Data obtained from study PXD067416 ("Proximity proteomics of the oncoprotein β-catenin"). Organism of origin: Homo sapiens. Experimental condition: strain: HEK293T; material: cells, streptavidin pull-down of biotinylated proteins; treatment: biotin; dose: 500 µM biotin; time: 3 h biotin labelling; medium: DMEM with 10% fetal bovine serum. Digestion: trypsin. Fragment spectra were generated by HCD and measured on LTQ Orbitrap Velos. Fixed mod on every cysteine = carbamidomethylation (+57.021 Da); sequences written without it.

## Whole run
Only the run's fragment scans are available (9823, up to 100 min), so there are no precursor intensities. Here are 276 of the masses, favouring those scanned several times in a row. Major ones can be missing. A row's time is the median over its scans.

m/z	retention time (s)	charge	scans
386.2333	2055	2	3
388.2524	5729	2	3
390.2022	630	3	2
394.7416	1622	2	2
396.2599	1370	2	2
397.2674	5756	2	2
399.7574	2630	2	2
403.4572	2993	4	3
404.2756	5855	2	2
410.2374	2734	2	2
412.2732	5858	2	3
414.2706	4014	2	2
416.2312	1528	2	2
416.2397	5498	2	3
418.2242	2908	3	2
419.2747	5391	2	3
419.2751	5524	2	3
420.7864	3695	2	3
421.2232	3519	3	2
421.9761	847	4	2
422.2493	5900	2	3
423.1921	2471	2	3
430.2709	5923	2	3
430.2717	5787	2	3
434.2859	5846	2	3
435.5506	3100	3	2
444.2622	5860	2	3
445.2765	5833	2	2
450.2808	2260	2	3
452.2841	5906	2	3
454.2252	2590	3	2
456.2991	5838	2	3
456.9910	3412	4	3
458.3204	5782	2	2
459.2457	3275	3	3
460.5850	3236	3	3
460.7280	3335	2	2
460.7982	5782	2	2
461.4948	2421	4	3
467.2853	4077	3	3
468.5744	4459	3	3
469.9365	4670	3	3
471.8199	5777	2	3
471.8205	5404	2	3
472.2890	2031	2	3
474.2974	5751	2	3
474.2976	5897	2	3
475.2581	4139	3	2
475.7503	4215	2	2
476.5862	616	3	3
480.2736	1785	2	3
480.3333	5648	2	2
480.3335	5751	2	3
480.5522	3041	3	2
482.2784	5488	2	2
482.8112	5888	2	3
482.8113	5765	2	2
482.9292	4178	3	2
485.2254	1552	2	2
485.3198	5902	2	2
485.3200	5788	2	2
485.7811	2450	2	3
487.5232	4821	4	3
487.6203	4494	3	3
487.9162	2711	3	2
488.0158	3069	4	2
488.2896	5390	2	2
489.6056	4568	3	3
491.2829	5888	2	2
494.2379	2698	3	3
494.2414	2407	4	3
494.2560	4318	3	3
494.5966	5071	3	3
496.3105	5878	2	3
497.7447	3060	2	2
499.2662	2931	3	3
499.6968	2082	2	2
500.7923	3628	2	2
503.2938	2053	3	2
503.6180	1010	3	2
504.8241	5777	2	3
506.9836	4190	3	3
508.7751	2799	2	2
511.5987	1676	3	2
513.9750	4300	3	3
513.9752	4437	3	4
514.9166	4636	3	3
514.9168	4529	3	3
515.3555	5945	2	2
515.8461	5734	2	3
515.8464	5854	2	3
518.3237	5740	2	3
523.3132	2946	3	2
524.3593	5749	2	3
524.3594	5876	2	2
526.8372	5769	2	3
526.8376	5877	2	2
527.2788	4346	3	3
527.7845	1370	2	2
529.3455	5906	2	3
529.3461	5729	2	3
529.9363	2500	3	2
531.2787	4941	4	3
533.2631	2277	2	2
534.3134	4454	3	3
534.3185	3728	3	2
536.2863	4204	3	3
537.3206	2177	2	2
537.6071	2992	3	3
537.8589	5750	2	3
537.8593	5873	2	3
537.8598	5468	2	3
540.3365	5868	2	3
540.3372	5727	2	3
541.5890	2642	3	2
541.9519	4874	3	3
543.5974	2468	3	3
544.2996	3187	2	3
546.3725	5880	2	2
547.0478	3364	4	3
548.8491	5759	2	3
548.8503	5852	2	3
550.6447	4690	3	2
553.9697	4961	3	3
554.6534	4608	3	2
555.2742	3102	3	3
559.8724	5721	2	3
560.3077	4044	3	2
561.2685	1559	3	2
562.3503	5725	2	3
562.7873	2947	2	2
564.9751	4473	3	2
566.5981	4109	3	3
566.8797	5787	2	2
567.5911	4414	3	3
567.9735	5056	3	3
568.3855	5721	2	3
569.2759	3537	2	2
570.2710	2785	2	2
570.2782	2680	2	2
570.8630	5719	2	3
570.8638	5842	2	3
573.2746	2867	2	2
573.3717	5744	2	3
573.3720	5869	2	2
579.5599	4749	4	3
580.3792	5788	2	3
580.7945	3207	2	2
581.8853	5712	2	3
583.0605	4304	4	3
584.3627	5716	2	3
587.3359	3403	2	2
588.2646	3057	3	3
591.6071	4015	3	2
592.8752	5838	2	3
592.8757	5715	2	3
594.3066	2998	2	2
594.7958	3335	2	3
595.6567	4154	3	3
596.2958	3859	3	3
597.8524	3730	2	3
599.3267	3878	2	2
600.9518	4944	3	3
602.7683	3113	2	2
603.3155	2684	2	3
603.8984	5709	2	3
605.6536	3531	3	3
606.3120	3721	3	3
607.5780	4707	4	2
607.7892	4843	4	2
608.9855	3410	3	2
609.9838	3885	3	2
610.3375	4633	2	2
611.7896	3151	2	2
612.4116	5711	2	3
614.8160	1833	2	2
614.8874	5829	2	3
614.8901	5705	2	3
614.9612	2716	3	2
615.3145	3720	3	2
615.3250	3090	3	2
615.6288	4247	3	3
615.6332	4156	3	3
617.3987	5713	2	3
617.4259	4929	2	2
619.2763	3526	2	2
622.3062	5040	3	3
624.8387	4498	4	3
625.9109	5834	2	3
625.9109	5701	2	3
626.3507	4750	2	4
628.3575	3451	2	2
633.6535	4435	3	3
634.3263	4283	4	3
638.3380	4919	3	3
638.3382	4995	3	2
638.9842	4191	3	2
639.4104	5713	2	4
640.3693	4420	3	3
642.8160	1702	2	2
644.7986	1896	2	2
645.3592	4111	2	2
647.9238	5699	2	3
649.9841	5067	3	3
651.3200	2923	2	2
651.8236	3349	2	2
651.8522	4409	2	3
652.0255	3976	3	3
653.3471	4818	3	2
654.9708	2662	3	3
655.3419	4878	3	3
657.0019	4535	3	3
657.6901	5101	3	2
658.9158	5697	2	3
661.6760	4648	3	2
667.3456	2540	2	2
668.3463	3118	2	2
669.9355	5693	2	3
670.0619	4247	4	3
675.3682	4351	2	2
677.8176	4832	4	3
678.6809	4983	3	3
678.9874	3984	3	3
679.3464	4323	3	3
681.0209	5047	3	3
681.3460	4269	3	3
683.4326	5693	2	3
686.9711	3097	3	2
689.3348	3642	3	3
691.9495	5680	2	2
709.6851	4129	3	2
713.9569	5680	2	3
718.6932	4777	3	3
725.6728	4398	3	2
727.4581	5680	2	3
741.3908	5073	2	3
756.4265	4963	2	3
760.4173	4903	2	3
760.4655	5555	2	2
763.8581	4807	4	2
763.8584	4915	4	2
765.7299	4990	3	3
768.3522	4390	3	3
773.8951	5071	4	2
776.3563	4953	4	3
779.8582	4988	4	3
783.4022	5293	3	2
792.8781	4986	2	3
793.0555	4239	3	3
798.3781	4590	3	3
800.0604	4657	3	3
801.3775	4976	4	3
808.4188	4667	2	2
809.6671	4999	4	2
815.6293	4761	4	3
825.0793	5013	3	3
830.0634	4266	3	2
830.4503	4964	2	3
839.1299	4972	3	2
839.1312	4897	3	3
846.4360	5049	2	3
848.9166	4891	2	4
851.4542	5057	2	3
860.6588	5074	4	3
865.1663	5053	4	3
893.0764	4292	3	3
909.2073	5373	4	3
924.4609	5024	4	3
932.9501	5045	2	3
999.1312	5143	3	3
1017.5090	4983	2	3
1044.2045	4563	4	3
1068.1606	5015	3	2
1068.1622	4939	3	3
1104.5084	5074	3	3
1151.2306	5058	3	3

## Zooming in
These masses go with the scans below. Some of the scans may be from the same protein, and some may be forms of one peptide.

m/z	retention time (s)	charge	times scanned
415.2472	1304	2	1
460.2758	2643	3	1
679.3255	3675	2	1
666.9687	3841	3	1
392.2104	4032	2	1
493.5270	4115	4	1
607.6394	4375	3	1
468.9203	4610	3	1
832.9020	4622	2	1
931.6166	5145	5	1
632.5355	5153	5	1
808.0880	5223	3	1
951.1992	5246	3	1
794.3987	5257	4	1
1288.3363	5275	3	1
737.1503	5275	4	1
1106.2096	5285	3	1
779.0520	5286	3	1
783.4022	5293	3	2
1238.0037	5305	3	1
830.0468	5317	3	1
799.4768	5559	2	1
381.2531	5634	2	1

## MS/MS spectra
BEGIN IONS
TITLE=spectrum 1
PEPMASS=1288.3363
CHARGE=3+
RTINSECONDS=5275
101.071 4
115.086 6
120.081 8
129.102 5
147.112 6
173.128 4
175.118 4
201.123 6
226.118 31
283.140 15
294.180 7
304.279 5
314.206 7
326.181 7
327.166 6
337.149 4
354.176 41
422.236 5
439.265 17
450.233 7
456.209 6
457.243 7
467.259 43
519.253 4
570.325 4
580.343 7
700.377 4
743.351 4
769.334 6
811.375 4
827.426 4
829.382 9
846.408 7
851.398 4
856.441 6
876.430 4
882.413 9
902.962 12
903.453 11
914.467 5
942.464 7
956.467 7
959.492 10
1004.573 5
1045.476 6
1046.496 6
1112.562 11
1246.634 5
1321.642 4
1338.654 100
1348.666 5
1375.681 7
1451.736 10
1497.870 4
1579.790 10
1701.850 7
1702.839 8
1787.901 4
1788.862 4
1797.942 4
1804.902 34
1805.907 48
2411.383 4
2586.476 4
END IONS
Rank 1: GIFNSNGGVLSSIETGVSIIIPQGAIPEGVEQEIYFK 90%
Source protein: Tight junction protein 1 (TJP1, Q07157)
Annotation:
| m/z | ion |
|---|---|
| 147.112 | y1 |
| 294.180 | y2 |
| 457.243 | y3 |
| 570.325 | y4 |
| 827.426 | y6 |
| 956.467 | y7 |
| 1112.562 | y9 |
| 1338.654 | y11 |
| 1451.736 | y12 |
| 1579.790 | y14 |
| 1804.902 | y16 |
| 902.962 | y16²⁺ |
| 519.253 | b5 |
| 846.408 | b9 |
| 959.492 | b10 |
| 1246.634 | b13 |
| 1375.681 | b14 |
| 129.102 | y1-H2O |
| 829.382 | b9-NH3 |
| 942.464 | b10-NH3 |
| 1701.850 | b18-H2O |
| 173.128 | int(LS-CO) |
| 201.123 | int(LS) |
| 226.118 | int(PQ) |
| 283.140 | int(PQG) |
| 314.206 | int(SII) |
| 354.176 | int(PQGA) |
| 467.259 | int(PQGAI) |
| 101.071 | immonium Q |
| 120.081 | immonium F |
| 1702.839 | b18-H2O+i |
| 1805.907 | y16+i |

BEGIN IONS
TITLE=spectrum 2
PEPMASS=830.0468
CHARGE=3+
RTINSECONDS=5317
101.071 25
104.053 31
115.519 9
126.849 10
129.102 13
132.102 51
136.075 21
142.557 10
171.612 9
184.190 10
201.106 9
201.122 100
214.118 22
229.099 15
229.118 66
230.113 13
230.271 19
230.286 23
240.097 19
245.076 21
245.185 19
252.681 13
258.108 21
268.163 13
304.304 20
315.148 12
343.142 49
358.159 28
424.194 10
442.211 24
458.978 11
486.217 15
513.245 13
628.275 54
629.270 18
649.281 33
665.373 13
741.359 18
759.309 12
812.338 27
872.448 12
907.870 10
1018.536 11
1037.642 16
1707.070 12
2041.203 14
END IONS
Rank 1: DIEQYYSTQIDEMPMNVADLI 90%
Source protein: Eukaryotic initiation factor 4A-III (EIF4A3, P38919)
Annotation:
| m/z | ion |
|---|---|
| 132.102 | y1 |
| 245.185 | y2 |
| 872.448 | y8 |
| 229.118 | b2 |
| 358.159 | b3 |
| 486.217 | b4 |
| 649.281 | b5 |
| 812.338 | b6 |
| 201.122 | a2 |
| 201.106 | int(MP-CO) |
| 214.118 | int(NV) |
| 229.099 | int(MP) |
| 230.113 | int(TQ) |
| 240.097 | int(EQ-H2O) |
| 245.076 | int(DE) |
| 258.108 | int(EQ) |
| 343.142 | int(PMN) |
| 442.211 | int(PMNV) |
| 513.245 | int(PMNVA) |
| 628.275 | int(PMNVAD) |
| 101.071 | immonium Q |
| 104.053 | immonium M |
| 136.075 | immonium Y |

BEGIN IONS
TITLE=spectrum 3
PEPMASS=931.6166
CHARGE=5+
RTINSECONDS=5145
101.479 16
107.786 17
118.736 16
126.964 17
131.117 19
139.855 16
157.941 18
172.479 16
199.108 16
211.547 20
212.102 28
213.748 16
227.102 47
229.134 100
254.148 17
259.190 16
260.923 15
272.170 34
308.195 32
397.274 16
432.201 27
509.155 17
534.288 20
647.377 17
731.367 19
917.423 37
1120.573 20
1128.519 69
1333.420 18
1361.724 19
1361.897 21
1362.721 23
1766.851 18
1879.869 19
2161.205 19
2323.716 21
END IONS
Rank 1: VCKDGGELLCCDTCPSSYHIHCLNPPLPEIPNGEWLCPR at M+3 40%; or VCKDGGELLCCDTCPSSYHIHCLN[Deamidated]PPLPEIPNGEWLCPR at M+2 15%
Source protein: Chromodomain-helicase-DNA-binding protein 4 (CHD4, Q14839), if the peptide is right
Annotation for the first candidate:
| m/z | ion |
|---|---|
| 272.170 | y2 |
| 432.201 | y3 |
| 731.367 | y5 |
| 917.423 | y7 |
| 1128.519 | y9 |
| 308.195 | int(PPL) |
| 534.288 | int(PPLPE) |
| 647.377 | int(PPLPEI) |

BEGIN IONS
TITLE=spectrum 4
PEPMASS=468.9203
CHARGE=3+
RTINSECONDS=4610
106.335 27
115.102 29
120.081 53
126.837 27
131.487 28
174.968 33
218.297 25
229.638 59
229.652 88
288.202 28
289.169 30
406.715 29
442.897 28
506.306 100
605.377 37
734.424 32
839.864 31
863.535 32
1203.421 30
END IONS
Rank 1: VQSLQDEVAFLR 90%
Source protein: Neurofilament medium polypeptide (NEFM, P07197)
Annotation:
| m/z | ion |
|---|---|
| 288.202 | y2 |
| 506.306 | y4 |
| 605.377 | y5 |
| 734.424 | y6 |
| 120.081 | immonium F |

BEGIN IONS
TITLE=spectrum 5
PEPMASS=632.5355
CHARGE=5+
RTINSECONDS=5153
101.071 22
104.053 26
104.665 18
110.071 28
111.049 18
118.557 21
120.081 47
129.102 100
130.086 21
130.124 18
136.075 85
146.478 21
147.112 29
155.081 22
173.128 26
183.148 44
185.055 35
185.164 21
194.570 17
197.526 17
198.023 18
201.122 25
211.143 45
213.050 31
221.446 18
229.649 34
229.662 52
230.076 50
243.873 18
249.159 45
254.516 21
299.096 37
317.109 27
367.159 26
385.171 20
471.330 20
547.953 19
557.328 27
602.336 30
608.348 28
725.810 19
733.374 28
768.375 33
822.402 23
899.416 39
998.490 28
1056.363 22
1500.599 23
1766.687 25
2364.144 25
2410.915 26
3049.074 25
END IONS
Rank 1: DNSILPPLDKEKGETLLSPLVMCGPHGLK 90%
Source protein: Tight junction protein 1 (TJP1, Q07157)
Annotation:
| m/z | ion |
|---|---|
| 147.112 | y1 |
| 608.348 | y6 |
| 768.375 | y7 |
| 899.416 | y8 |
| 998.490 | y9 |
| 230.076 | b2 |
| 317.109 | b3 |
| 129.102 | y1-H2O |
| 130.086 | y1-NH3 |
| 213.050 | b2-NH3 |
| 299.096 | b3-H2O |
| 104.053 | immonium M |
| 110.071 | immonium H |

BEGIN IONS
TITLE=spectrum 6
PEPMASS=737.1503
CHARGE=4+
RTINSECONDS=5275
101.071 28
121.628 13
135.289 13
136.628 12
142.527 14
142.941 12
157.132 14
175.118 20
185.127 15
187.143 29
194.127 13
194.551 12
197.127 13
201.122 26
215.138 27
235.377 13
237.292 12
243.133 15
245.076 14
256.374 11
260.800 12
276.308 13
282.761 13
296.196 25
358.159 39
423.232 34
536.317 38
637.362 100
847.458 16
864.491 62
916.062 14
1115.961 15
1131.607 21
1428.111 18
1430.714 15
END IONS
Rank 1: LTVAENEAETKLQAILEDIQVTLFTR 60%
Source protein: Bifunctional glutamate/proline--tRNA ligase (EPRS1, P07814), if the peptide is right
Annotation:
| m/z | ion |
|---|---|
| 175.118 | y1 |
| 423.232 | y3 |
| 536.317 | y4 |
| 637.362 | y5 |
| 864.491 | y7 |
| 215.138 | b2 |
| 847.458 | y7-NH3 |
| 197.127 | b2-H2O |
| 296.196 | b3-H2O |
| 187.143 | a2 |
| 157.132 | int(AI-CO) |
| 185.127 | int(AI) |
| 201.122 | int(TV) |
| 243.133 | int(LE) |
| 245.076 | int(ED) |
| 358.159 | int(LED) |
| 101.071 | immonium Q |

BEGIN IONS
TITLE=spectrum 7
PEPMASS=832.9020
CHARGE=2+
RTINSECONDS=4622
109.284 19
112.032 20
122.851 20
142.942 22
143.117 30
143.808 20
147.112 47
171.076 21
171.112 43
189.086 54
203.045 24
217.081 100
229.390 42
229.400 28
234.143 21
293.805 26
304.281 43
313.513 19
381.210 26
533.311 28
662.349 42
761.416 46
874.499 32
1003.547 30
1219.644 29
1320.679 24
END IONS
Rank 1: SEETNTEIVECILK 99%
Source protein: Proliferation marker protein Ki-67 (MKI67, P46013)
Annotation:
| m/z | ion |
|---|---|
| 147.112 | y1 |
| 533.311 | y4 |
| 662.349 | y5 |
| 761.416 | y6 |
| 874.499 | y7 |
| 1003.547 | y8 |
| 217.081 | b2 |
| 189.086 | a2 |

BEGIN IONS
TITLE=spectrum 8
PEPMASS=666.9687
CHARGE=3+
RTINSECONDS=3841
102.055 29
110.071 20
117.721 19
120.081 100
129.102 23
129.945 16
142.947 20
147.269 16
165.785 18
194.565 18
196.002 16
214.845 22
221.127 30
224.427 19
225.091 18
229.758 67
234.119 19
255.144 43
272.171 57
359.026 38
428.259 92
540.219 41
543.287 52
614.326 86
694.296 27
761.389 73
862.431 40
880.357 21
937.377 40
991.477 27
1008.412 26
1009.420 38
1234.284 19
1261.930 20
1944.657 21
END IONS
Rank 1: HLCEPGADGAETFADGVPR 99%
Source protein: Chromodomain-helicase-DNA-binding protein 4 (CHD4, Q14839) (or a close relative)
Annotation:
| m/z | ion |
|---|---|
| 272.171 | y2 |
| 428.259 | y4 |
| 543.287 | y5 |
| 614.326 | y6 |
| 761.389 | y7 |
| 862.431 | y8 |
| 991.477 | y9 |
| 540.219 | b4 |
| 694.296 | b6 |
| 880.357 | b8 |
| 937.377 | b9 |
| 1008.412 | b10 |
| 255.144 | y2-NH3 |
| 102.055 | immonium E |
| 110.071 | immonium H |
| 120.081 | immonium F |

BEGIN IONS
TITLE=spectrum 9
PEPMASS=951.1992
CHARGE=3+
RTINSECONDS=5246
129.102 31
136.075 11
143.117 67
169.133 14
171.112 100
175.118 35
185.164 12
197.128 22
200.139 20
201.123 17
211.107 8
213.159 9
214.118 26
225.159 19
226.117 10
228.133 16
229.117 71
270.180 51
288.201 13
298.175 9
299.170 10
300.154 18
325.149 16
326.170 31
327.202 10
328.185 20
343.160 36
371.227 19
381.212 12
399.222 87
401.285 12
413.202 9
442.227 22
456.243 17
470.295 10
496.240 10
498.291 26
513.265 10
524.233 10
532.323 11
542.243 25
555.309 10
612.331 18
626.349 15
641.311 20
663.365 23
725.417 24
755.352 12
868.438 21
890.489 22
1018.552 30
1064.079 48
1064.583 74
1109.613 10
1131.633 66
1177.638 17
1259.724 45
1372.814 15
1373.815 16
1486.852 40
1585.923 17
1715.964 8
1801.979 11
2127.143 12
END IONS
Rank 1: AVVEVNIPVESEVNLKLQNIMMLLR 99%
Source protein: Lymphoid-specific helicase (HELLS, Q9NRZ9)
Annotation:
| m/z | ion |
|---|---|
| 175.118 | y1 |
| 288.201 | y2 |
| 401.285 | y3 |
| 532.323 | y4 |
| 663.365 | y5 |
| 890.489 | y7 |
| 1018.552 | y8 |
| 1131.633 | y9 |
| 1259.724 | y10 |
| 1372.814 | y11 |
| 1486.852 | y12 |
| 1585.923 | y13 |
| 1801.979 | y15 |
| 2127.143 | y18 |
| 1064.079 | y18²⁺ |
| 1177.638 | y20²⁺ |
| 171.112 | b2 |
| 270.180 | b3 |
| 399.222 | b4 |
| 498.291 | b5 |
| 612.331 | b6 |
| 725.417 | b7 |
| 381.212 | b4-H2O |
| 143.117 | a2 |
| 371.227 | a4 |
| 470.295 | a5 |
| 169.133 | int(PV-CO) |
| 197.128 | int(PV) |
| 200.139 | int(NI-CO) |
| 201.123 | int(VE-CO) |
| 211.107 | int(VE-H2O) |
| 214.118 | int(VN) |
| 228.133 | int(NI) |
| 229.117 | int(VE) |
| 325.149 | int(EVN-H2O) |
| 326.170 | int(PVE) |
| 327.202 | int(VNI) |
| 328.185 | int(VVE) |
| 343.160 | int(EVN) |
| 413.202 | int(PVES) |
| 442.227 | int(VEVN) |
| 456.243 | int(EVNI) |
| 542.243 | int(PVESE) |
| 641.311 | int(PVESEV) |
| 1064.583 | y18²⁺+i |
| 1373.815 | y11+i |

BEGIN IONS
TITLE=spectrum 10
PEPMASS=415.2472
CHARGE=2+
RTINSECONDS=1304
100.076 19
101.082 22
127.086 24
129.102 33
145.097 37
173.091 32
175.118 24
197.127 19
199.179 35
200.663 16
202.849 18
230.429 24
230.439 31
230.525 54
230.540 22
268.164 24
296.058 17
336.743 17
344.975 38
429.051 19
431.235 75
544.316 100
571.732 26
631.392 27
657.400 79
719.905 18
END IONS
Rank 1: ATLLQQR 95%
Source protein: Proliferation marker protein Ki-67 (MKI67, P46013)
Annotation:
| m/z | ion |
|---|---|
| 175.118 | y1 |
| 431.235 | y3 |
| 544.316 | y4 |
| 657.400 | y5 |
| 173.091 | b2 |
| 268.164 | b3-H2O |
| 145.097 | a2 |

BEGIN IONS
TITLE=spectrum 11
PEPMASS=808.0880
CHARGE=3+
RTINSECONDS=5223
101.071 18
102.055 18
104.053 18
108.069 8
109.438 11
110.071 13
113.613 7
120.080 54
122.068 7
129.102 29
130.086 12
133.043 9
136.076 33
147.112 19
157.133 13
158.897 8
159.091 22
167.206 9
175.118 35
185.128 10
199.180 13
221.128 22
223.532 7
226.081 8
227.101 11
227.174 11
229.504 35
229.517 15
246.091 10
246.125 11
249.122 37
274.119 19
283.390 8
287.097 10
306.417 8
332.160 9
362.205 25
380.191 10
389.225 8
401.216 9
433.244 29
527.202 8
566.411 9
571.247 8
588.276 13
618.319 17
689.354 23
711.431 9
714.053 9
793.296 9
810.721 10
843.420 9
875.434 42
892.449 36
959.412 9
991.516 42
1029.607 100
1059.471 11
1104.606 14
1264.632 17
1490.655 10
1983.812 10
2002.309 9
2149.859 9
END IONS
Rank 1: TFIAVPASNSGLCIVNDELFVR 90%
Source protein: Nuclear RNA export factor 1 (NXF1, Q9UBU9)
Annotation:
| m/z | ion |
|---|---|
| 175.118 | y1 |
| 892.449 | y7 |
| 991.516 | y8 |
| 1104.606 | y9 |
| 1264.632 | y10 |
| 689.354 | y11²⁺ |
| 249.122 | b2 |
| 362.205 | b3 |
| 433.244 | b4 |
| 221.128 | a2 |
| 102.055 | immonium E |
| 120.080 | immonium F |
| 133.043 | immonium C(cam) |

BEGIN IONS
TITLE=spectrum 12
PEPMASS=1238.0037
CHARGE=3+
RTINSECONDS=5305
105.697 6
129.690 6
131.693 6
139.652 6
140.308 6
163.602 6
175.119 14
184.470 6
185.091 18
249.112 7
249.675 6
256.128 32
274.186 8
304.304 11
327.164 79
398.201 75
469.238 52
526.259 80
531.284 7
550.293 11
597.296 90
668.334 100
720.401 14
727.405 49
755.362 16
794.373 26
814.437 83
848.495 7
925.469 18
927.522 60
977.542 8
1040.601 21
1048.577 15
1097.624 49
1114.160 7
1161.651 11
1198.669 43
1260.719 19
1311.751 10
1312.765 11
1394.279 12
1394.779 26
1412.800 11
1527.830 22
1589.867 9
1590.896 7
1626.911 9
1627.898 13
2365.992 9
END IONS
Rank 1: [Acetyl]-AAAAAAGAASGLPGPVAQGLKEALVDTLTGILSPVQEVR 90%
Source protein: Importin-9 (IPO9, Q96P70)
Annotation:
| m/z | ion |
|---|---|
| 175.119 | y1 |
| 274.186 | y2 |
| 531.284 | y4 |
| 727.405 | y6 |
| 814.437 | y7 |
| 927.522 | y8 |
| 1040.601 | y9 |
| 1097.624 | y10 |
| 1198.669 | y11 |
| 1311.751 | y12 |
| 1412.800 | y13 |
| 1527.830 | y14 |
| 1626.911 | y15 |
| 1394.279 | y27²⁺ |
| 185.091 | b2 |
| 256.128 | b3 |
| 327.164 | b4 |
| 398.201 | b5 |
| 469.238 | b6 |
| 526.259 | b7 |
| 597.296 | b8 |
| 668.334 | b9 |
| 755.362 | b10 |
| 925.469 | b12 |
| 794.373 | b11-H2O |
| 550.293 | int(PGPVAQ) |
| 1312.765 | y12+i |
| 1394.779 | y27²⁺+i |

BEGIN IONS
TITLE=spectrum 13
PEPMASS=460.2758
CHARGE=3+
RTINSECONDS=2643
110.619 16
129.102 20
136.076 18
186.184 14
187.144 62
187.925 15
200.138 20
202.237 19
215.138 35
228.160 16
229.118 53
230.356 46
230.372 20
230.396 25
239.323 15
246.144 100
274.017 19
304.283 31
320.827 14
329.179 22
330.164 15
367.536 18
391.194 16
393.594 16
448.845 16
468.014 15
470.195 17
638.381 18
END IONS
Rank 1: unidentified

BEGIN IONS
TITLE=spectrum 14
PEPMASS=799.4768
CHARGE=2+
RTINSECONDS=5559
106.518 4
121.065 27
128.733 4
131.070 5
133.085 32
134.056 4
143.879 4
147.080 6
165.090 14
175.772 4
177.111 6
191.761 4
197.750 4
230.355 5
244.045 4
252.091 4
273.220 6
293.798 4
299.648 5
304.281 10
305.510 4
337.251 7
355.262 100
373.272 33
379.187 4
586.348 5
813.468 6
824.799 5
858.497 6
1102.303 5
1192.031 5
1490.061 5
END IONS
Rank 1: unidentified

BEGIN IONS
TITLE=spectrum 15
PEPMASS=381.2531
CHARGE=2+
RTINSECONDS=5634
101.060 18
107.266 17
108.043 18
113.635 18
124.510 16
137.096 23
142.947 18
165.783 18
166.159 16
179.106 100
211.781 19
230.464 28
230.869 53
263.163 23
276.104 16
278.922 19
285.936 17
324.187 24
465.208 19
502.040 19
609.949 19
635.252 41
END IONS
Rank 1: no confident match

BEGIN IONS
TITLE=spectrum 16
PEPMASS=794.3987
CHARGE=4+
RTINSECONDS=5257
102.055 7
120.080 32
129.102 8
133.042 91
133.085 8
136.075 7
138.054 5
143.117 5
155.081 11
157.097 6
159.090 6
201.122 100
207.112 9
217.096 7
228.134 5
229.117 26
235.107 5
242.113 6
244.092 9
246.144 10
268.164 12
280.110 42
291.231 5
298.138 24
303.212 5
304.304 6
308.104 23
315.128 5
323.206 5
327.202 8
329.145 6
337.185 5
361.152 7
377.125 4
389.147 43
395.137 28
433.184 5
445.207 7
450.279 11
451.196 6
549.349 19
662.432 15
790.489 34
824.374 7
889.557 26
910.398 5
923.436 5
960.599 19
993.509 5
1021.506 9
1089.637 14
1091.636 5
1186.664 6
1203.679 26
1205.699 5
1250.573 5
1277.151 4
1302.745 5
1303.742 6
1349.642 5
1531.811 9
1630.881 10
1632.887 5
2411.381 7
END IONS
Rank 1: DLCFSPGLMEASHVVNDVNEAVQLVFRK 99%
Source protein: Haloacid dehalogenase-like hydrolase domain-containing 5 (HDHD5, Q9BXW7)
Annotation:
| m/z | ion |
|---|---|
| 303.212 | y2 |
| 450.279 | y3 |
| 549.349 | y4 |
| 662.432 | y5 |
| 790.489 | y6 |
| 889.557 | y7 |
| 960.599 | y8 |
| 1089.637 | y9 |
| 1203.679 | y10 |
| 1302.745 | y11 |
| 1531.811 | y13 |
| 1630.881 | y14 |
| 229.117 | b2 |
| 389.147 | b3 |
| 129.102 | y1-H2O |
| 323.206 | y5-NH3²⁺ |
| 201.122 | a2 |
| 361.152 | a3 |
| 155.081 | int(PG) |
| 207.112 | int(FS-CO) |
| 217.096 | int(FS-H2O) |
| 228.134 | int(VQ) |
| 235.107 | int(FS) |
| 242.113 | int(SPG) |
| 244.092 | int(NE) |
| 268.164 | int(PGL) |
| 280.110 | int(CF-CO) |
| 308.104 | int(CF) |
| 315.128 | int(NEA) |
| 329.145 | int(VND) |
| 377.125 | int(CFS-H2O) |
| 395.137 | int(CFS) |
| 445.207 | int(LMEA) |
| 102.055 | immonium E |
| 120.080 | immonium F |
| 133.042 | immonium C(cam) |
| 1303.742 | y11+i |

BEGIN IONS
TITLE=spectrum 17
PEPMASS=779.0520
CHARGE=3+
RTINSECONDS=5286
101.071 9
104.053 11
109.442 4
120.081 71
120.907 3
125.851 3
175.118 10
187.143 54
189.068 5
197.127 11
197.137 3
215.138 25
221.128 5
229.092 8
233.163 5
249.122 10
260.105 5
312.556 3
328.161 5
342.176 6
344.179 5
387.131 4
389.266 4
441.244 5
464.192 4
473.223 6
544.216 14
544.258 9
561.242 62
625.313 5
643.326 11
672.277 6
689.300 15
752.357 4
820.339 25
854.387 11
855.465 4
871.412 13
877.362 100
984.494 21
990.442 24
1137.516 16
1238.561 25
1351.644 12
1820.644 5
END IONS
Rank 1: TLEEAVNNIITFLGMQPCER 99%
Source protein: Coatomer subunit gamma-2 (COPG2, Q9UBF2)
Annotation:
| m/z | ion |
|---|---|
| 175.118 | y1 |
| 464.192 | y3 |
| 561.242 | y4 |
| 689.300 | y5 |
| 820.339 | y6 |
| 877.362 | y7 |
| 990.442 | y8 |
| 1137.516 | y9 |
| 1238.561 | y10 |
| 1351.644 | y11 |
| 215.138 | b2 |
| 344.179 | b3 |
| 473.223 | b4 |
| 544.258 | b5 |
| 643.326 | b6 |
| 871.412 | b8 |
| 984.494 | b9 |
| 544.216 | y4-NH3 |
| 672.277 | y5-NH3 |
| 197.127 | b2-H2O |
| 625.313 | b6-H2O |
| 854.387 | b8-NH3 |
| 187.143 | a2 |
| 189.068 | int(GM) |
| 221.128 | int(TF-CO) |
| 229.092 | int(NN) |
| 249.122 | int(TF) |
| 260.105 | int(MQ) |
| 328.161 | int(VNN) |
| 342.176 | int(NNI) |
| 387.131 | int(PCE) |
| 441.244 | int(VNNI) |
| 101.071 | immonium Q |
| 104.053 | immonium M |
| 120.081 | immonium F |

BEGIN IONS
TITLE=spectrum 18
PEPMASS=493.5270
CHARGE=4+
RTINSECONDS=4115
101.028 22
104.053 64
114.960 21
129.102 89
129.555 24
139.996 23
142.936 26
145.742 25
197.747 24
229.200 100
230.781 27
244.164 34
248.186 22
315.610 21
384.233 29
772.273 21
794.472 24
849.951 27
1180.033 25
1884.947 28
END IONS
Rank 1: unassigned

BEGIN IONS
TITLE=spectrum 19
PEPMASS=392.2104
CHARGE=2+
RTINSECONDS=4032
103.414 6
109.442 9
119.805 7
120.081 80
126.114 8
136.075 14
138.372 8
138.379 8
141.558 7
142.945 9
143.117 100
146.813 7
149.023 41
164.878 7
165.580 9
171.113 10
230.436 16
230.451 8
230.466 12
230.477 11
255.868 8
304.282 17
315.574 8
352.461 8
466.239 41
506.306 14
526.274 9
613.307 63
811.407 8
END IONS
Rank 1: GIFGFRS 85%
Source protein: Signal recognition particle subunit SRP68 (SRP68, Q9UHB9)
Annotation:
| m/z | ion |
|---|---|
| 466.239 | y4 |
| 613.307 | y5 |
| 171.113 | b2 |
| 143.117 | a2 |
| 120.081 | immonium F |

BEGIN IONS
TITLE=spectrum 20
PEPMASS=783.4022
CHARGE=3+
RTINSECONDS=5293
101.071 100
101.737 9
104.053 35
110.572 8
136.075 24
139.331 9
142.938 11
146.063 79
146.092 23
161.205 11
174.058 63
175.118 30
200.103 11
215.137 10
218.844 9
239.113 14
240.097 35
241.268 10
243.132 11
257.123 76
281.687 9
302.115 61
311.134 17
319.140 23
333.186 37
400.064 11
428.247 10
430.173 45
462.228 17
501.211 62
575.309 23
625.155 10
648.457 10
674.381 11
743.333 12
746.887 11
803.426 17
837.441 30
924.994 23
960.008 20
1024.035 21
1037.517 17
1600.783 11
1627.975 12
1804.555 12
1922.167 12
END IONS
Rank 1: [Acetyl]-MQQALELALDRAEYVIESAR 99%
Source protein: Transcription factor SPT20 homolog (SUPT20H, Q8NEM7)
Annotation:
| m/z | ion |
|---|---|
| 175.118 | y1 |
| 333.186 | y3 |
| 462.228 | y4 |
| 575.309 | y5 |
| 674.381 | y6 |
| 837.441 | y7 |
| 1037.517 | y9 |
| 746.887 | y13²⁺ |
| 803.426 | y14²⁺ |
| 960.008 | y17²⁺ |
| 1024.035 | y18²⁺ |
| 174.058 | b1 |
| 302.115 | b2 |
| 430.173 | b3 |
| 501.211 | b4 |
| 743.333 | b6 |
| 146.063 | a1 |
| 200.103 | int(QA) |
| 215.137 | int(LE-CO) |
| 243.132 | int(LE) |
| 257.123 | int(QQ) |
| 101.071 | immonium Q |
| 104.053 | immonium M |
| 136.075 | immonium Y |

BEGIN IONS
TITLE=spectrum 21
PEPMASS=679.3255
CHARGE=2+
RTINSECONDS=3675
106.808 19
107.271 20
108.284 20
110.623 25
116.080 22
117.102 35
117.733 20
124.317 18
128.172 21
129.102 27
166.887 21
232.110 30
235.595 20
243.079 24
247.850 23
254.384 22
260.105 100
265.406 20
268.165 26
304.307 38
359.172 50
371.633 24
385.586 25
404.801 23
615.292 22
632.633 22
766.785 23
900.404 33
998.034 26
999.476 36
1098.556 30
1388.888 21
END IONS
Rank 1: VCVVCYETISK 90%
Source protein: Zinc finger FYVE domain-containing protein 16 (ZFYVE16, Q7Z3T8)
Annotation:
| m/z | ion |
|---|---|
| 900.404 | y7 |
| 999.476 | y8 |
| 260.105 | b2 |
| 359.172 | b3 |
| 129.102 | y1-H2O |
| 232.110 | a2 |

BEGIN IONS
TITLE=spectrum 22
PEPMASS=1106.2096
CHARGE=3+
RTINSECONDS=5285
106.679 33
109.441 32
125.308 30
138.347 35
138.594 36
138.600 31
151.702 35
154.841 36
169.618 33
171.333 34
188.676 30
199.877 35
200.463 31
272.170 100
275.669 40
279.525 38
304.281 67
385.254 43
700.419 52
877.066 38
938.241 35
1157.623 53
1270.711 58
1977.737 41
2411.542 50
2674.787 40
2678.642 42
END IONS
Rank 1: LCEVTEAIGDCENLSELILTENLLMALPR 60%
Source protein: Protein scribble homolog (SCRIB, Q14160), if the peptide is right
Annotation:
| m/z | ion |
|---|---|
| 272.170 | y2 |
| 385.254 | y3 |
| 700.419 | y6 |
| 1157.623 | y10 |
| 1270.711 | y11 |

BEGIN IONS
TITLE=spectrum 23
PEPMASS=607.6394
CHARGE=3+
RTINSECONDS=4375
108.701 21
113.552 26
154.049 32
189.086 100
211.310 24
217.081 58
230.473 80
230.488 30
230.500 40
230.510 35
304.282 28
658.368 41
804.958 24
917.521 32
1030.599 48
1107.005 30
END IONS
Compared with scan 7, this peptide measures about 156.11 Da heavier. The peaks in common include scan 7's b2. Shifted by that mass: scan 7's y6 to 917.521 (y7 here), y7 to 1030.599 (y8 here).
Rank 1: SEETNTEIVECILKR 60%
Source protein: Proliferation marker protein Ki-67 (MKI67, P46013), if the peptide is right
Annotation:
| m/z | ion |
|---|---|
| 917.521 | y7 |
| 1030.599 | y8 |
| 217.081 | b2 |
| 189.086 | a2 |

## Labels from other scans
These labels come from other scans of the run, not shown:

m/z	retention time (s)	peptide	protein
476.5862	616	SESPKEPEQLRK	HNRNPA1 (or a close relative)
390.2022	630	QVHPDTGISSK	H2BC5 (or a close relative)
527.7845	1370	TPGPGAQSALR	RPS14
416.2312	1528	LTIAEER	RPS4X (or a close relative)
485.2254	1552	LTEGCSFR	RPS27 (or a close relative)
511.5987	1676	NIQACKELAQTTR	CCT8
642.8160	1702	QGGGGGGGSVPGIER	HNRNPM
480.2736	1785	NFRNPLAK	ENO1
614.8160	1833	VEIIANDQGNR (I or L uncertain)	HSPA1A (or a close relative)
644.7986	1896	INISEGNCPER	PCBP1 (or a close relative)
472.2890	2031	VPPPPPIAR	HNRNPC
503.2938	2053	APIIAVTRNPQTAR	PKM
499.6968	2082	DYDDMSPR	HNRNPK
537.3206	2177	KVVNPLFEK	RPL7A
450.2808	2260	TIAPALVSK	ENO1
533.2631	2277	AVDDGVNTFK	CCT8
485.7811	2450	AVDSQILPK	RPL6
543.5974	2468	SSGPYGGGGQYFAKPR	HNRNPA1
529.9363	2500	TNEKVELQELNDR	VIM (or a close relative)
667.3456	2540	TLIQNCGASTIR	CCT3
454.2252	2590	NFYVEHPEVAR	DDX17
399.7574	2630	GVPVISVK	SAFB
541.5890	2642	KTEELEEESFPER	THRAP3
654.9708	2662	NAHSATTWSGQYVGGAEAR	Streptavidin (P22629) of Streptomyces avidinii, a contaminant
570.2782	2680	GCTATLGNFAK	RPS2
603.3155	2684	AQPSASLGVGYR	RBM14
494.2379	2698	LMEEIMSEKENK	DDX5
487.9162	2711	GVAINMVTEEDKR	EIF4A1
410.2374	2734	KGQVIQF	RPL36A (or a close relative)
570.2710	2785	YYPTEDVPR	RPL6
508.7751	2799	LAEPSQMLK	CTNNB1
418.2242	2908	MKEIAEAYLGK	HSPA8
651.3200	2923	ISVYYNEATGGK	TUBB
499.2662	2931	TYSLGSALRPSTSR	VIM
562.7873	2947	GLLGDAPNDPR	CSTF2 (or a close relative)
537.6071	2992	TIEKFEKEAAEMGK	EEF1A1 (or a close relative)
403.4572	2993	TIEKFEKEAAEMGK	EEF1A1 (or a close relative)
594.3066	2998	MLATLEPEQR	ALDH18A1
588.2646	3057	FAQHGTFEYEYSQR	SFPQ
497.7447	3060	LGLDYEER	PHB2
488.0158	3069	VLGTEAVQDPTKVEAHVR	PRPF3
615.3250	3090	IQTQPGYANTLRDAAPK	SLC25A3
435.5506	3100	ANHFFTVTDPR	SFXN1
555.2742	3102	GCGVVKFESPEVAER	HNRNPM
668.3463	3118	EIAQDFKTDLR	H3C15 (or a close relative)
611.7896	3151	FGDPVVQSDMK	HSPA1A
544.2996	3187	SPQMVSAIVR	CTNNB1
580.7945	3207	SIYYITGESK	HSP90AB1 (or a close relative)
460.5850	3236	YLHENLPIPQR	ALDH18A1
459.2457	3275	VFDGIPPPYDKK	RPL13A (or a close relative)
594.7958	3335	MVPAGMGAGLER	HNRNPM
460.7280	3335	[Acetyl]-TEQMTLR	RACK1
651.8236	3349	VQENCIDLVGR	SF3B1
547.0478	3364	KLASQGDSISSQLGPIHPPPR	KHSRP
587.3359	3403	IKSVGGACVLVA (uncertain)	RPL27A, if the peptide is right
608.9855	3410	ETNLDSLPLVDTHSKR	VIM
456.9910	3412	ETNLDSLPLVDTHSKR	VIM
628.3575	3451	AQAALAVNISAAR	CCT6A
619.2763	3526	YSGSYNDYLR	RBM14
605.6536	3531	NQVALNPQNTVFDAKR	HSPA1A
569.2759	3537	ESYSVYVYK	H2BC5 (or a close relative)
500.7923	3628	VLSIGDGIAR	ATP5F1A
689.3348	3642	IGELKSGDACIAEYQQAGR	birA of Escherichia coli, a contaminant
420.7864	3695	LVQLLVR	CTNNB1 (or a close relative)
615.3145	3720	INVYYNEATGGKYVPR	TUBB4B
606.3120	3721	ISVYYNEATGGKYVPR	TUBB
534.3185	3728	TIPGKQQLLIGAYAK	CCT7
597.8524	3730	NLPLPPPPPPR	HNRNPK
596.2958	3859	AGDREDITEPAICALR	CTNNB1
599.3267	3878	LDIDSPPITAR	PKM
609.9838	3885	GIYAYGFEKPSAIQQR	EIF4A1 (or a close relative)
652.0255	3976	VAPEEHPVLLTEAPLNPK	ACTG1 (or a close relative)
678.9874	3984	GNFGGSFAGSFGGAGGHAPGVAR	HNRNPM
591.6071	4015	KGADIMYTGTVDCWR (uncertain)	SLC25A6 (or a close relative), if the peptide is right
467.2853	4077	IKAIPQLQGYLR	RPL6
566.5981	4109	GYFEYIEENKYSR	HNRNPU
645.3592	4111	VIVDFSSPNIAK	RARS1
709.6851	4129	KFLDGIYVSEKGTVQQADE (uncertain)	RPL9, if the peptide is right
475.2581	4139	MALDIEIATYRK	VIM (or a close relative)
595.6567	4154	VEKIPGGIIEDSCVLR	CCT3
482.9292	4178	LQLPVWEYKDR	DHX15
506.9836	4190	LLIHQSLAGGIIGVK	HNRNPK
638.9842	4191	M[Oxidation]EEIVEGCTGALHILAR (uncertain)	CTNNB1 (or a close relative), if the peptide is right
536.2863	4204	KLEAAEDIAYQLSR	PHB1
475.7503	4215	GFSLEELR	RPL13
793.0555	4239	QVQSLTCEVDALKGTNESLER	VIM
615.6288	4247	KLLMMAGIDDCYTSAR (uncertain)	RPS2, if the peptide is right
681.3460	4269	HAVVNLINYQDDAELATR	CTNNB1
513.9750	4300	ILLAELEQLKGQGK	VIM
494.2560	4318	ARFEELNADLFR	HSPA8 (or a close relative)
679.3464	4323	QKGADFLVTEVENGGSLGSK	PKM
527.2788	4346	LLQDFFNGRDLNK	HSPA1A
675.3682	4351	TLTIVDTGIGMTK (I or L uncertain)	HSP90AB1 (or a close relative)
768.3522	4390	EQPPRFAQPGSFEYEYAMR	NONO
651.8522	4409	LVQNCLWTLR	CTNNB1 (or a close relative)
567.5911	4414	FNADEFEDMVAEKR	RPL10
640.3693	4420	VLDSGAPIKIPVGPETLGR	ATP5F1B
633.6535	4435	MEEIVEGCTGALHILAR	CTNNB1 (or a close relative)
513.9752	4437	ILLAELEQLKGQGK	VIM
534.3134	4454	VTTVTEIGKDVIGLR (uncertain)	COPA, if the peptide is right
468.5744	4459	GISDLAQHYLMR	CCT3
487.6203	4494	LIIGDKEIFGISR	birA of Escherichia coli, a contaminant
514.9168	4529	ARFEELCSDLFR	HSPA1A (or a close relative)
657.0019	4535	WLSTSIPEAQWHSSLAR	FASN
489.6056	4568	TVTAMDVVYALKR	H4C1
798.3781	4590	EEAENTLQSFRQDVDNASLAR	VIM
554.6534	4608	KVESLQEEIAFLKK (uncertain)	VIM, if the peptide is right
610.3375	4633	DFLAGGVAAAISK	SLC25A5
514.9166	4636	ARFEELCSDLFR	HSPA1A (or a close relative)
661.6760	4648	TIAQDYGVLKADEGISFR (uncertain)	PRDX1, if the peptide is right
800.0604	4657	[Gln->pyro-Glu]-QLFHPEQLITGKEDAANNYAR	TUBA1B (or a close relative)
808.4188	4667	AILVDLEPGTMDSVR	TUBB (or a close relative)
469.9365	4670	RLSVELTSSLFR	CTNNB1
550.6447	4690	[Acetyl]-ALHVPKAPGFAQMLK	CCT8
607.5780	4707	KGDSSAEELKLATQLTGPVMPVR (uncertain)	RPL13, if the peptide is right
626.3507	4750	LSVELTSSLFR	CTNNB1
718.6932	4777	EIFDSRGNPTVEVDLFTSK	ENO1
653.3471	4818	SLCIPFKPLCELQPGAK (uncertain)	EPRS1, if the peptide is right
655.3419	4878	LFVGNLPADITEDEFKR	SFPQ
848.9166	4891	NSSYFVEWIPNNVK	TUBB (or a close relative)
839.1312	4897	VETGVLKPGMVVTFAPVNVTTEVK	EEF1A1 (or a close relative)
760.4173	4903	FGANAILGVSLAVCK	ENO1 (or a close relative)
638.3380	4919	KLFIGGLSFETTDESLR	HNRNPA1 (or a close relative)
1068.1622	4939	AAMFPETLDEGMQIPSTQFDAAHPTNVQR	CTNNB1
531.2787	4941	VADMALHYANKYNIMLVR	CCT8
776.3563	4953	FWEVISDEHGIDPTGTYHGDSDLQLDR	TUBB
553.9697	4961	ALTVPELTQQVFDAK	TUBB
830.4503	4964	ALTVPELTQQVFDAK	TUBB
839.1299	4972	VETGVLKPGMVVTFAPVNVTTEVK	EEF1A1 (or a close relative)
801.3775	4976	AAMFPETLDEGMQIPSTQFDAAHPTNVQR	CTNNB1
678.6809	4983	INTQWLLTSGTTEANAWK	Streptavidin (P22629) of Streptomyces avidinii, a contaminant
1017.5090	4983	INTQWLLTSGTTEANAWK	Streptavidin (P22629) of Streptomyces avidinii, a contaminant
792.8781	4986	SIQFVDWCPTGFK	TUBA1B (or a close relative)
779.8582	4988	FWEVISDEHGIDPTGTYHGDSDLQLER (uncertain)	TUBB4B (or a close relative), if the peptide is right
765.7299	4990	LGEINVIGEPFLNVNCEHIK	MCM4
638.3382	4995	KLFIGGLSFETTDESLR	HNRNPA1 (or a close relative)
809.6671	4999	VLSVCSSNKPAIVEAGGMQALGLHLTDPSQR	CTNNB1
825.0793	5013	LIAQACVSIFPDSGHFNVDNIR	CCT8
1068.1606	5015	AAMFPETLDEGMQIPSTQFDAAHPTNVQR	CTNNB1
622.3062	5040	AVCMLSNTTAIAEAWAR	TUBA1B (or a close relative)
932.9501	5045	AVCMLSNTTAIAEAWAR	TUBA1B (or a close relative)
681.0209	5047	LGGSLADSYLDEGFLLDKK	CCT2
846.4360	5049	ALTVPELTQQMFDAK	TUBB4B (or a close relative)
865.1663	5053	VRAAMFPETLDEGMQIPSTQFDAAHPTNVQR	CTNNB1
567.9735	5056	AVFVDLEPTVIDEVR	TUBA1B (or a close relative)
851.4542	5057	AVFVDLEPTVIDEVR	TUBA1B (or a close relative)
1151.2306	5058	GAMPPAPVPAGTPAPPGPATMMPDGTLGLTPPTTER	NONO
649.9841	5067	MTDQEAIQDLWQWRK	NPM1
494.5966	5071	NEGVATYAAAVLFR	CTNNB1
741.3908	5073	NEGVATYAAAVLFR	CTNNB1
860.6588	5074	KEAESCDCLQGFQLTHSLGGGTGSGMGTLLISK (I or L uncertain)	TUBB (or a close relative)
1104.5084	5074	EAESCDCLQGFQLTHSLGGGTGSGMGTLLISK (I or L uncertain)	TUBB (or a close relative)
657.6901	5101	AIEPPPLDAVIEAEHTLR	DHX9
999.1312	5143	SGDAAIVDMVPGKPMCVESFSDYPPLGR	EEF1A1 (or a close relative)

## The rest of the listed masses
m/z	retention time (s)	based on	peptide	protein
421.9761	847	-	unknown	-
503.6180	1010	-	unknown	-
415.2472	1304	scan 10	ATLLQQR	MKI67
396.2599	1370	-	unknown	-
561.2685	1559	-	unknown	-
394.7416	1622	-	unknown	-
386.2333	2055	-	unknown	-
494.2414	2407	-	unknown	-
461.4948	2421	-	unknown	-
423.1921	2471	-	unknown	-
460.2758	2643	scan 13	unknown	-
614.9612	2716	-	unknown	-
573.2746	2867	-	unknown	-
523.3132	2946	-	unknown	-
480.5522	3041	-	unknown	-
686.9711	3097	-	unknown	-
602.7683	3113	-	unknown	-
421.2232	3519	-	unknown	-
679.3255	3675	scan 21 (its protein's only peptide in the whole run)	VCVVCYETISK	ZFYVE16 (rests on one peptide)
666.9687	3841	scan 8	HLCEPGADGAETFADGVPR	CHD4 (or a close relative)
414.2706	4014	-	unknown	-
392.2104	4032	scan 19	GIFGFRS	SRP68
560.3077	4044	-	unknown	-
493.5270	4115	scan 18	unknown	-
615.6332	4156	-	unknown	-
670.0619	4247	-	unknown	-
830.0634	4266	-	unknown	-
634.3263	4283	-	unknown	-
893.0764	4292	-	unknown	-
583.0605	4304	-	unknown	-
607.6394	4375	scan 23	SEETNTEIVECILKR (uncertain)	MKI67, if the peptide is right
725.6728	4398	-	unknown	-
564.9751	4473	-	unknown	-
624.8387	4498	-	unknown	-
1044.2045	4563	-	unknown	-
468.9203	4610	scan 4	VQSLQDEVAFLR	NEFM
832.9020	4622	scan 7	SEETNTEIVECILK	MKI67
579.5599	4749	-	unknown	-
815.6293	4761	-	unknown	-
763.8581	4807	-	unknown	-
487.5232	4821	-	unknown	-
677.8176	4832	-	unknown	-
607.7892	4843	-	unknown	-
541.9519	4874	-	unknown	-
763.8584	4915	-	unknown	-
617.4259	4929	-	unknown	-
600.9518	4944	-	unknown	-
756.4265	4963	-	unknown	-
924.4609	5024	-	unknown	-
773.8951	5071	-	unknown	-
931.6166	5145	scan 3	VCKDGGELLCCDTCPSSYHIHCLNPPLPEIPNGEWLCPR at M+3 (only a guess)	CHD4, if the peptide is right
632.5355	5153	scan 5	DNSILPPLDKEKGETLLSPLVMCGPHGLK	TJP1
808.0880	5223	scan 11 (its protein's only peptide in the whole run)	TFIAVPASNSGLCIVNDELFVR	NXF1 (rests on one peptide)
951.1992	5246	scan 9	AVVEVNIPVESEVNLKLQNIMMLLR	HELLS
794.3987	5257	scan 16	DLCFSPGLMEASHVVNDVNEAVQLVFRK	HDHD5
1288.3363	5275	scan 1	GIFNSNGGVLSSIETGVSIIIPQGAIPEGVEQEIYFK	TJP1
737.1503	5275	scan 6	LTVAENEAETKLQAILEDIQVTLFTR (uncertain)	EPRS1, if the peptide is right
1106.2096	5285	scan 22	LCEVTEAIGDCENLSELILTENLLMALPR (uncertain)	SCRIB, if the peptide is right
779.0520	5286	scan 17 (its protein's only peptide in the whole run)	TLEEAVNNIITFLGMQPCER	COPG2 (rests on one peptide)
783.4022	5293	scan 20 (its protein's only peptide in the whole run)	[Acetyl]-MQQALELALDRAEYVIESAR	SUPT20H (rests on one peptide)
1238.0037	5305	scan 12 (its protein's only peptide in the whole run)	[Acetyl]-AAAAAAGAASGLPGPVAQGLKEALVDTLTGILSPVQEVR	IPO9 (rests on one peptide)
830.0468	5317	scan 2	DIEQYYSTQIDEMPMNVADLI	EIF4A3
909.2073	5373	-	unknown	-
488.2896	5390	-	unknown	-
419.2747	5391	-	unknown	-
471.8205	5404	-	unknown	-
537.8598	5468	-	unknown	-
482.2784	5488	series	likely an ethoxylated polymer, one of a series 44.026 Da apart in neutral mass	-
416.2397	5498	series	likely an ethoxylated polymer, one of a series 44.026 Da apart in neutral mass	-
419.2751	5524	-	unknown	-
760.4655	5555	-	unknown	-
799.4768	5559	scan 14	unknown	-
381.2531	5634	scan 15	unknown	-
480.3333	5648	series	likely an ethoxylated polymer, one of a series 44.026 Da apart in neutral mass	-
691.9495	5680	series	likely an ethoxylated polymer, one of a series 44.026 Da apart in neutral mass	-
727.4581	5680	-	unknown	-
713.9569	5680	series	likely an ethoxylated polymer, one of a series 44.026 Da apart in neutral mass	-
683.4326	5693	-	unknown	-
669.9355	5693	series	likely an ethoxylated polymer, one of a series 44.026 Da apart in neutral mass	-
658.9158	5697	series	likely an ethoxylated polymer, one of a series 44.026 Da apart in neutral mass	-
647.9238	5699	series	likely an ethoxylated polymer, one of a series 44.026 Da apart in neutral mass	-
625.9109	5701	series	likely an ethoxylated polymer, one of a series 44.026 Da apart in neutral mass	-
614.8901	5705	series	likely an ethoxylated polymer, one of a series 44.026 Da apart in neutral mass	-
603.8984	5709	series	likely an ethoxylated polymer, one of a series 44.026 Da apart in neutral mass	-
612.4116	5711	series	likely an ethoxylated polymer, one of a series 44.026 Da apart in neutral mass	-
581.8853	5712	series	likely an ethoxylated polymer, one of a series 44.026 Da apart in neutral mass	-
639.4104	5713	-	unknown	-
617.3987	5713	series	likely an ethoxylated polymer, one of a series 44.026 Da apart in neutral mass	-
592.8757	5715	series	likely an ethoxylated polymer, one of a series 44.026 Da apart in neutral mass	-
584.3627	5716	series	likely an ethoxylated polymer, one of a series 44.026 Da apart in neutral mass	-
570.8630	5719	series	likely an ethoxylated polymer, one of a series 44.026 Da apart in neutral mass	-
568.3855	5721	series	likely an ethoxylated polymer, one of a series 44.026 Da apart in neutral mass	-
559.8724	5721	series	likely an ethoxylated polymer, one of a series 44.026 Da apart in neutral mass	-
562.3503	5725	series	likely an ethoxylated polymer, one of a series 44.026 Da apart in neutral mass	-
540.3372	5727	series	likely an ethoxylated polymer, one of a series 44.026 Da apart in neutral mass	-
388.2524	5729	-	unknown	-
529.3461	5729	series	likely an ethoxylated polymer, one of a series 44.026 Da apart in neutral mass	-
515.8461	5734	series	likely an ethoxylated polymer, one of a series 44.026 Da apart in neutral mass	-
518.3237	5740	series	likely an ethoxylated polymer, one of a series 44.026 Da apart in neutral mass	-
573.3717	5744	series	likely an ethoxylated polymer, one of a series 44.026 Da apart in neutral mass	-
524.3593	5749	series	likely an ethoxylated polymer, one of a series 44.026 Da apart in neutral mass	-
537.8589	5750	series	likely an ethoxylated polymer, one of a series 44.026 Da apart in neutral mass	-
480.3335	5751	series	likely an ethoxylated polymer, one of a series 44.026 Da apart in neutral mass	-
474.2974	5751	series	likely an ethoxylated polymer, one of a series 44.026 Da apart in neutral mass	-
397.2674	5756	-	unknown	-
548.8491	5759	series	likely an ethoxylated polymer, one of a series 44.026 Da apart in neutral mass	-
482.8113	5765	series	likely an ethoxylated polymer, one of a series 44.026 Da apart in neutral mass	-
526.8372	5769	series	likely an ethoxylated polymer, one of a series 44.026 Da apart in neutral mass	-
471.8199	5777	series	likely an ethoxylated polymer, one of a series 44.026 Da apart in neutral mass	-
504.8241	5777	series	likely an ethoxylated polymer, one of a series 44.026 Da apart in neutral mass	-
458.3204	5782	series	likely an ethoxylated polymer, one of a series 44.026 Da apart in neutral mass	-
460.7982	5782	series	likely an ethoxylated polymer, one of a series 44.026 Da apart in neutral mass	-
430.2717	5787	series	likely an ethoxylated polymer, one of a series 44.026 Da apart in neutral mass	-
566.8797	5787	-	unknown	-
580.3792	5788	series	likely an ethoxylated polymer, one of a series 44.026 Da apart in neutral mass	-
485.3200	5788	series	likely an ethoxylated polymer, one of a series 44.026 Da apart in neutral mass	-
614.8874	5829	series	likely an ethoxylated polymer, one of a series 44.026 Da apart in neutral mass	-
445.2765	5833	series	likely an ethoxylated polymer, one of a series 44.026 Da apart in neutral mass	-
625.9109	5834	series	likely an ethoxylated polymer, one of a series 44.026 Da apart in neutral mass	-
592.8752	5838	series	likely an ethoxylated polymer, one of a series 44.026 Da apart in neutral mass	-
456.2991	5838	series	likely an ethoxylated polymer, one of a series 44.026 Da apart in neutral mass	-
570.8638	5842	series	likely an ethoxylated polymer, one of a series 44.026 Da apart in neutral mass	-
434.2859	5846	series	likely an ethoxylated polymer, one of a series 44.026 Da apart in neutral mass	-
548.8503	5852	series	likely an ethoxylated polymer, one of a series 44.026 Da apart in neutral mass	-
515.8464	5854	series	likely an ethoxylated polymer, one of a series 44.026 Da apart in neutral mass	-
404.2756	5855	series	likely an ethoxylated polymer, one of a series 44.026 Da apart in neutral mass	-
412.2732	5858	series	likely an ethoxylated polymer, one of a series 44.026 Da apart in neutral mass	-
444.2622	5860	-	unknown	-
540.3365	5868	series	likely an ethoxylated polymer, one of a series 44.026 Da apart in neutral mass	-
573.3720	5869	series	likely an ethoxylated polymer, one of a series 44.026 Da apart in neutral mass	-
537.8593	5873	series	likely an ethoxylated polymer, one of a series 44.026 Da apart in neutral mass	-
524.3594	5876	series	likely an ethoxylated polymer, one of a series 44.026 Da apart in neutral mass	-
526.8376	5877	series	likely an ethoxylated polymer, one of a series 44.026 Da apart in neutral mass	-
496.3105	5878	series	likely an ethoxylated polymer, one of a series 44.026 Da apart in neutral mass	-
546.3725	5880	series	likely an ethoxylated polymer, one of a series 44.026 Da apart in neutral mass	-
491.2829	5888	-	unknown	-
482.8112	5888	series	likely an ethoxylated polymer, one of a series 44.026 Da apart in neutral mass	-
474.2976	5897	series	likely an ethoxylated polymer, one of a series 44.026 Da apart in neutral mass	-
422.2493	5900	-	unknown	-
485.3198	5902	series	likely an ethoxylated polymer, one of a series 44.026 Da apart in neutral mass	-
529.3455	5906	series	likely an ethoxylated polymer, one of a series 44.026 Da apart in neutral mass	-
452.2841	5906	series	likely an ethoxylated polymer, one of a series 44.026 Da apart in neutral mass	-
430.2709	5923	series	likely an ethoxylated polymer, one of a series 44.026 Da apart in neutral mass	-
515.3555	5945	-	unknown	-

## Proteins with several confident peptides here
- Scans 1 and 5: 2 peptides of Tight junction protein 1 (TJP1, Q07157). These scans cover residues 1638-1674 and 1678-1706 of its 1748 residues.
- Scans 7 and 10: 2 peptides of Proliferation marker protein Ki-67 (MKI67, P46013). These scans cover residues 893-906 and 911-917 of its 3256 residues. Scan 23 may belong here too.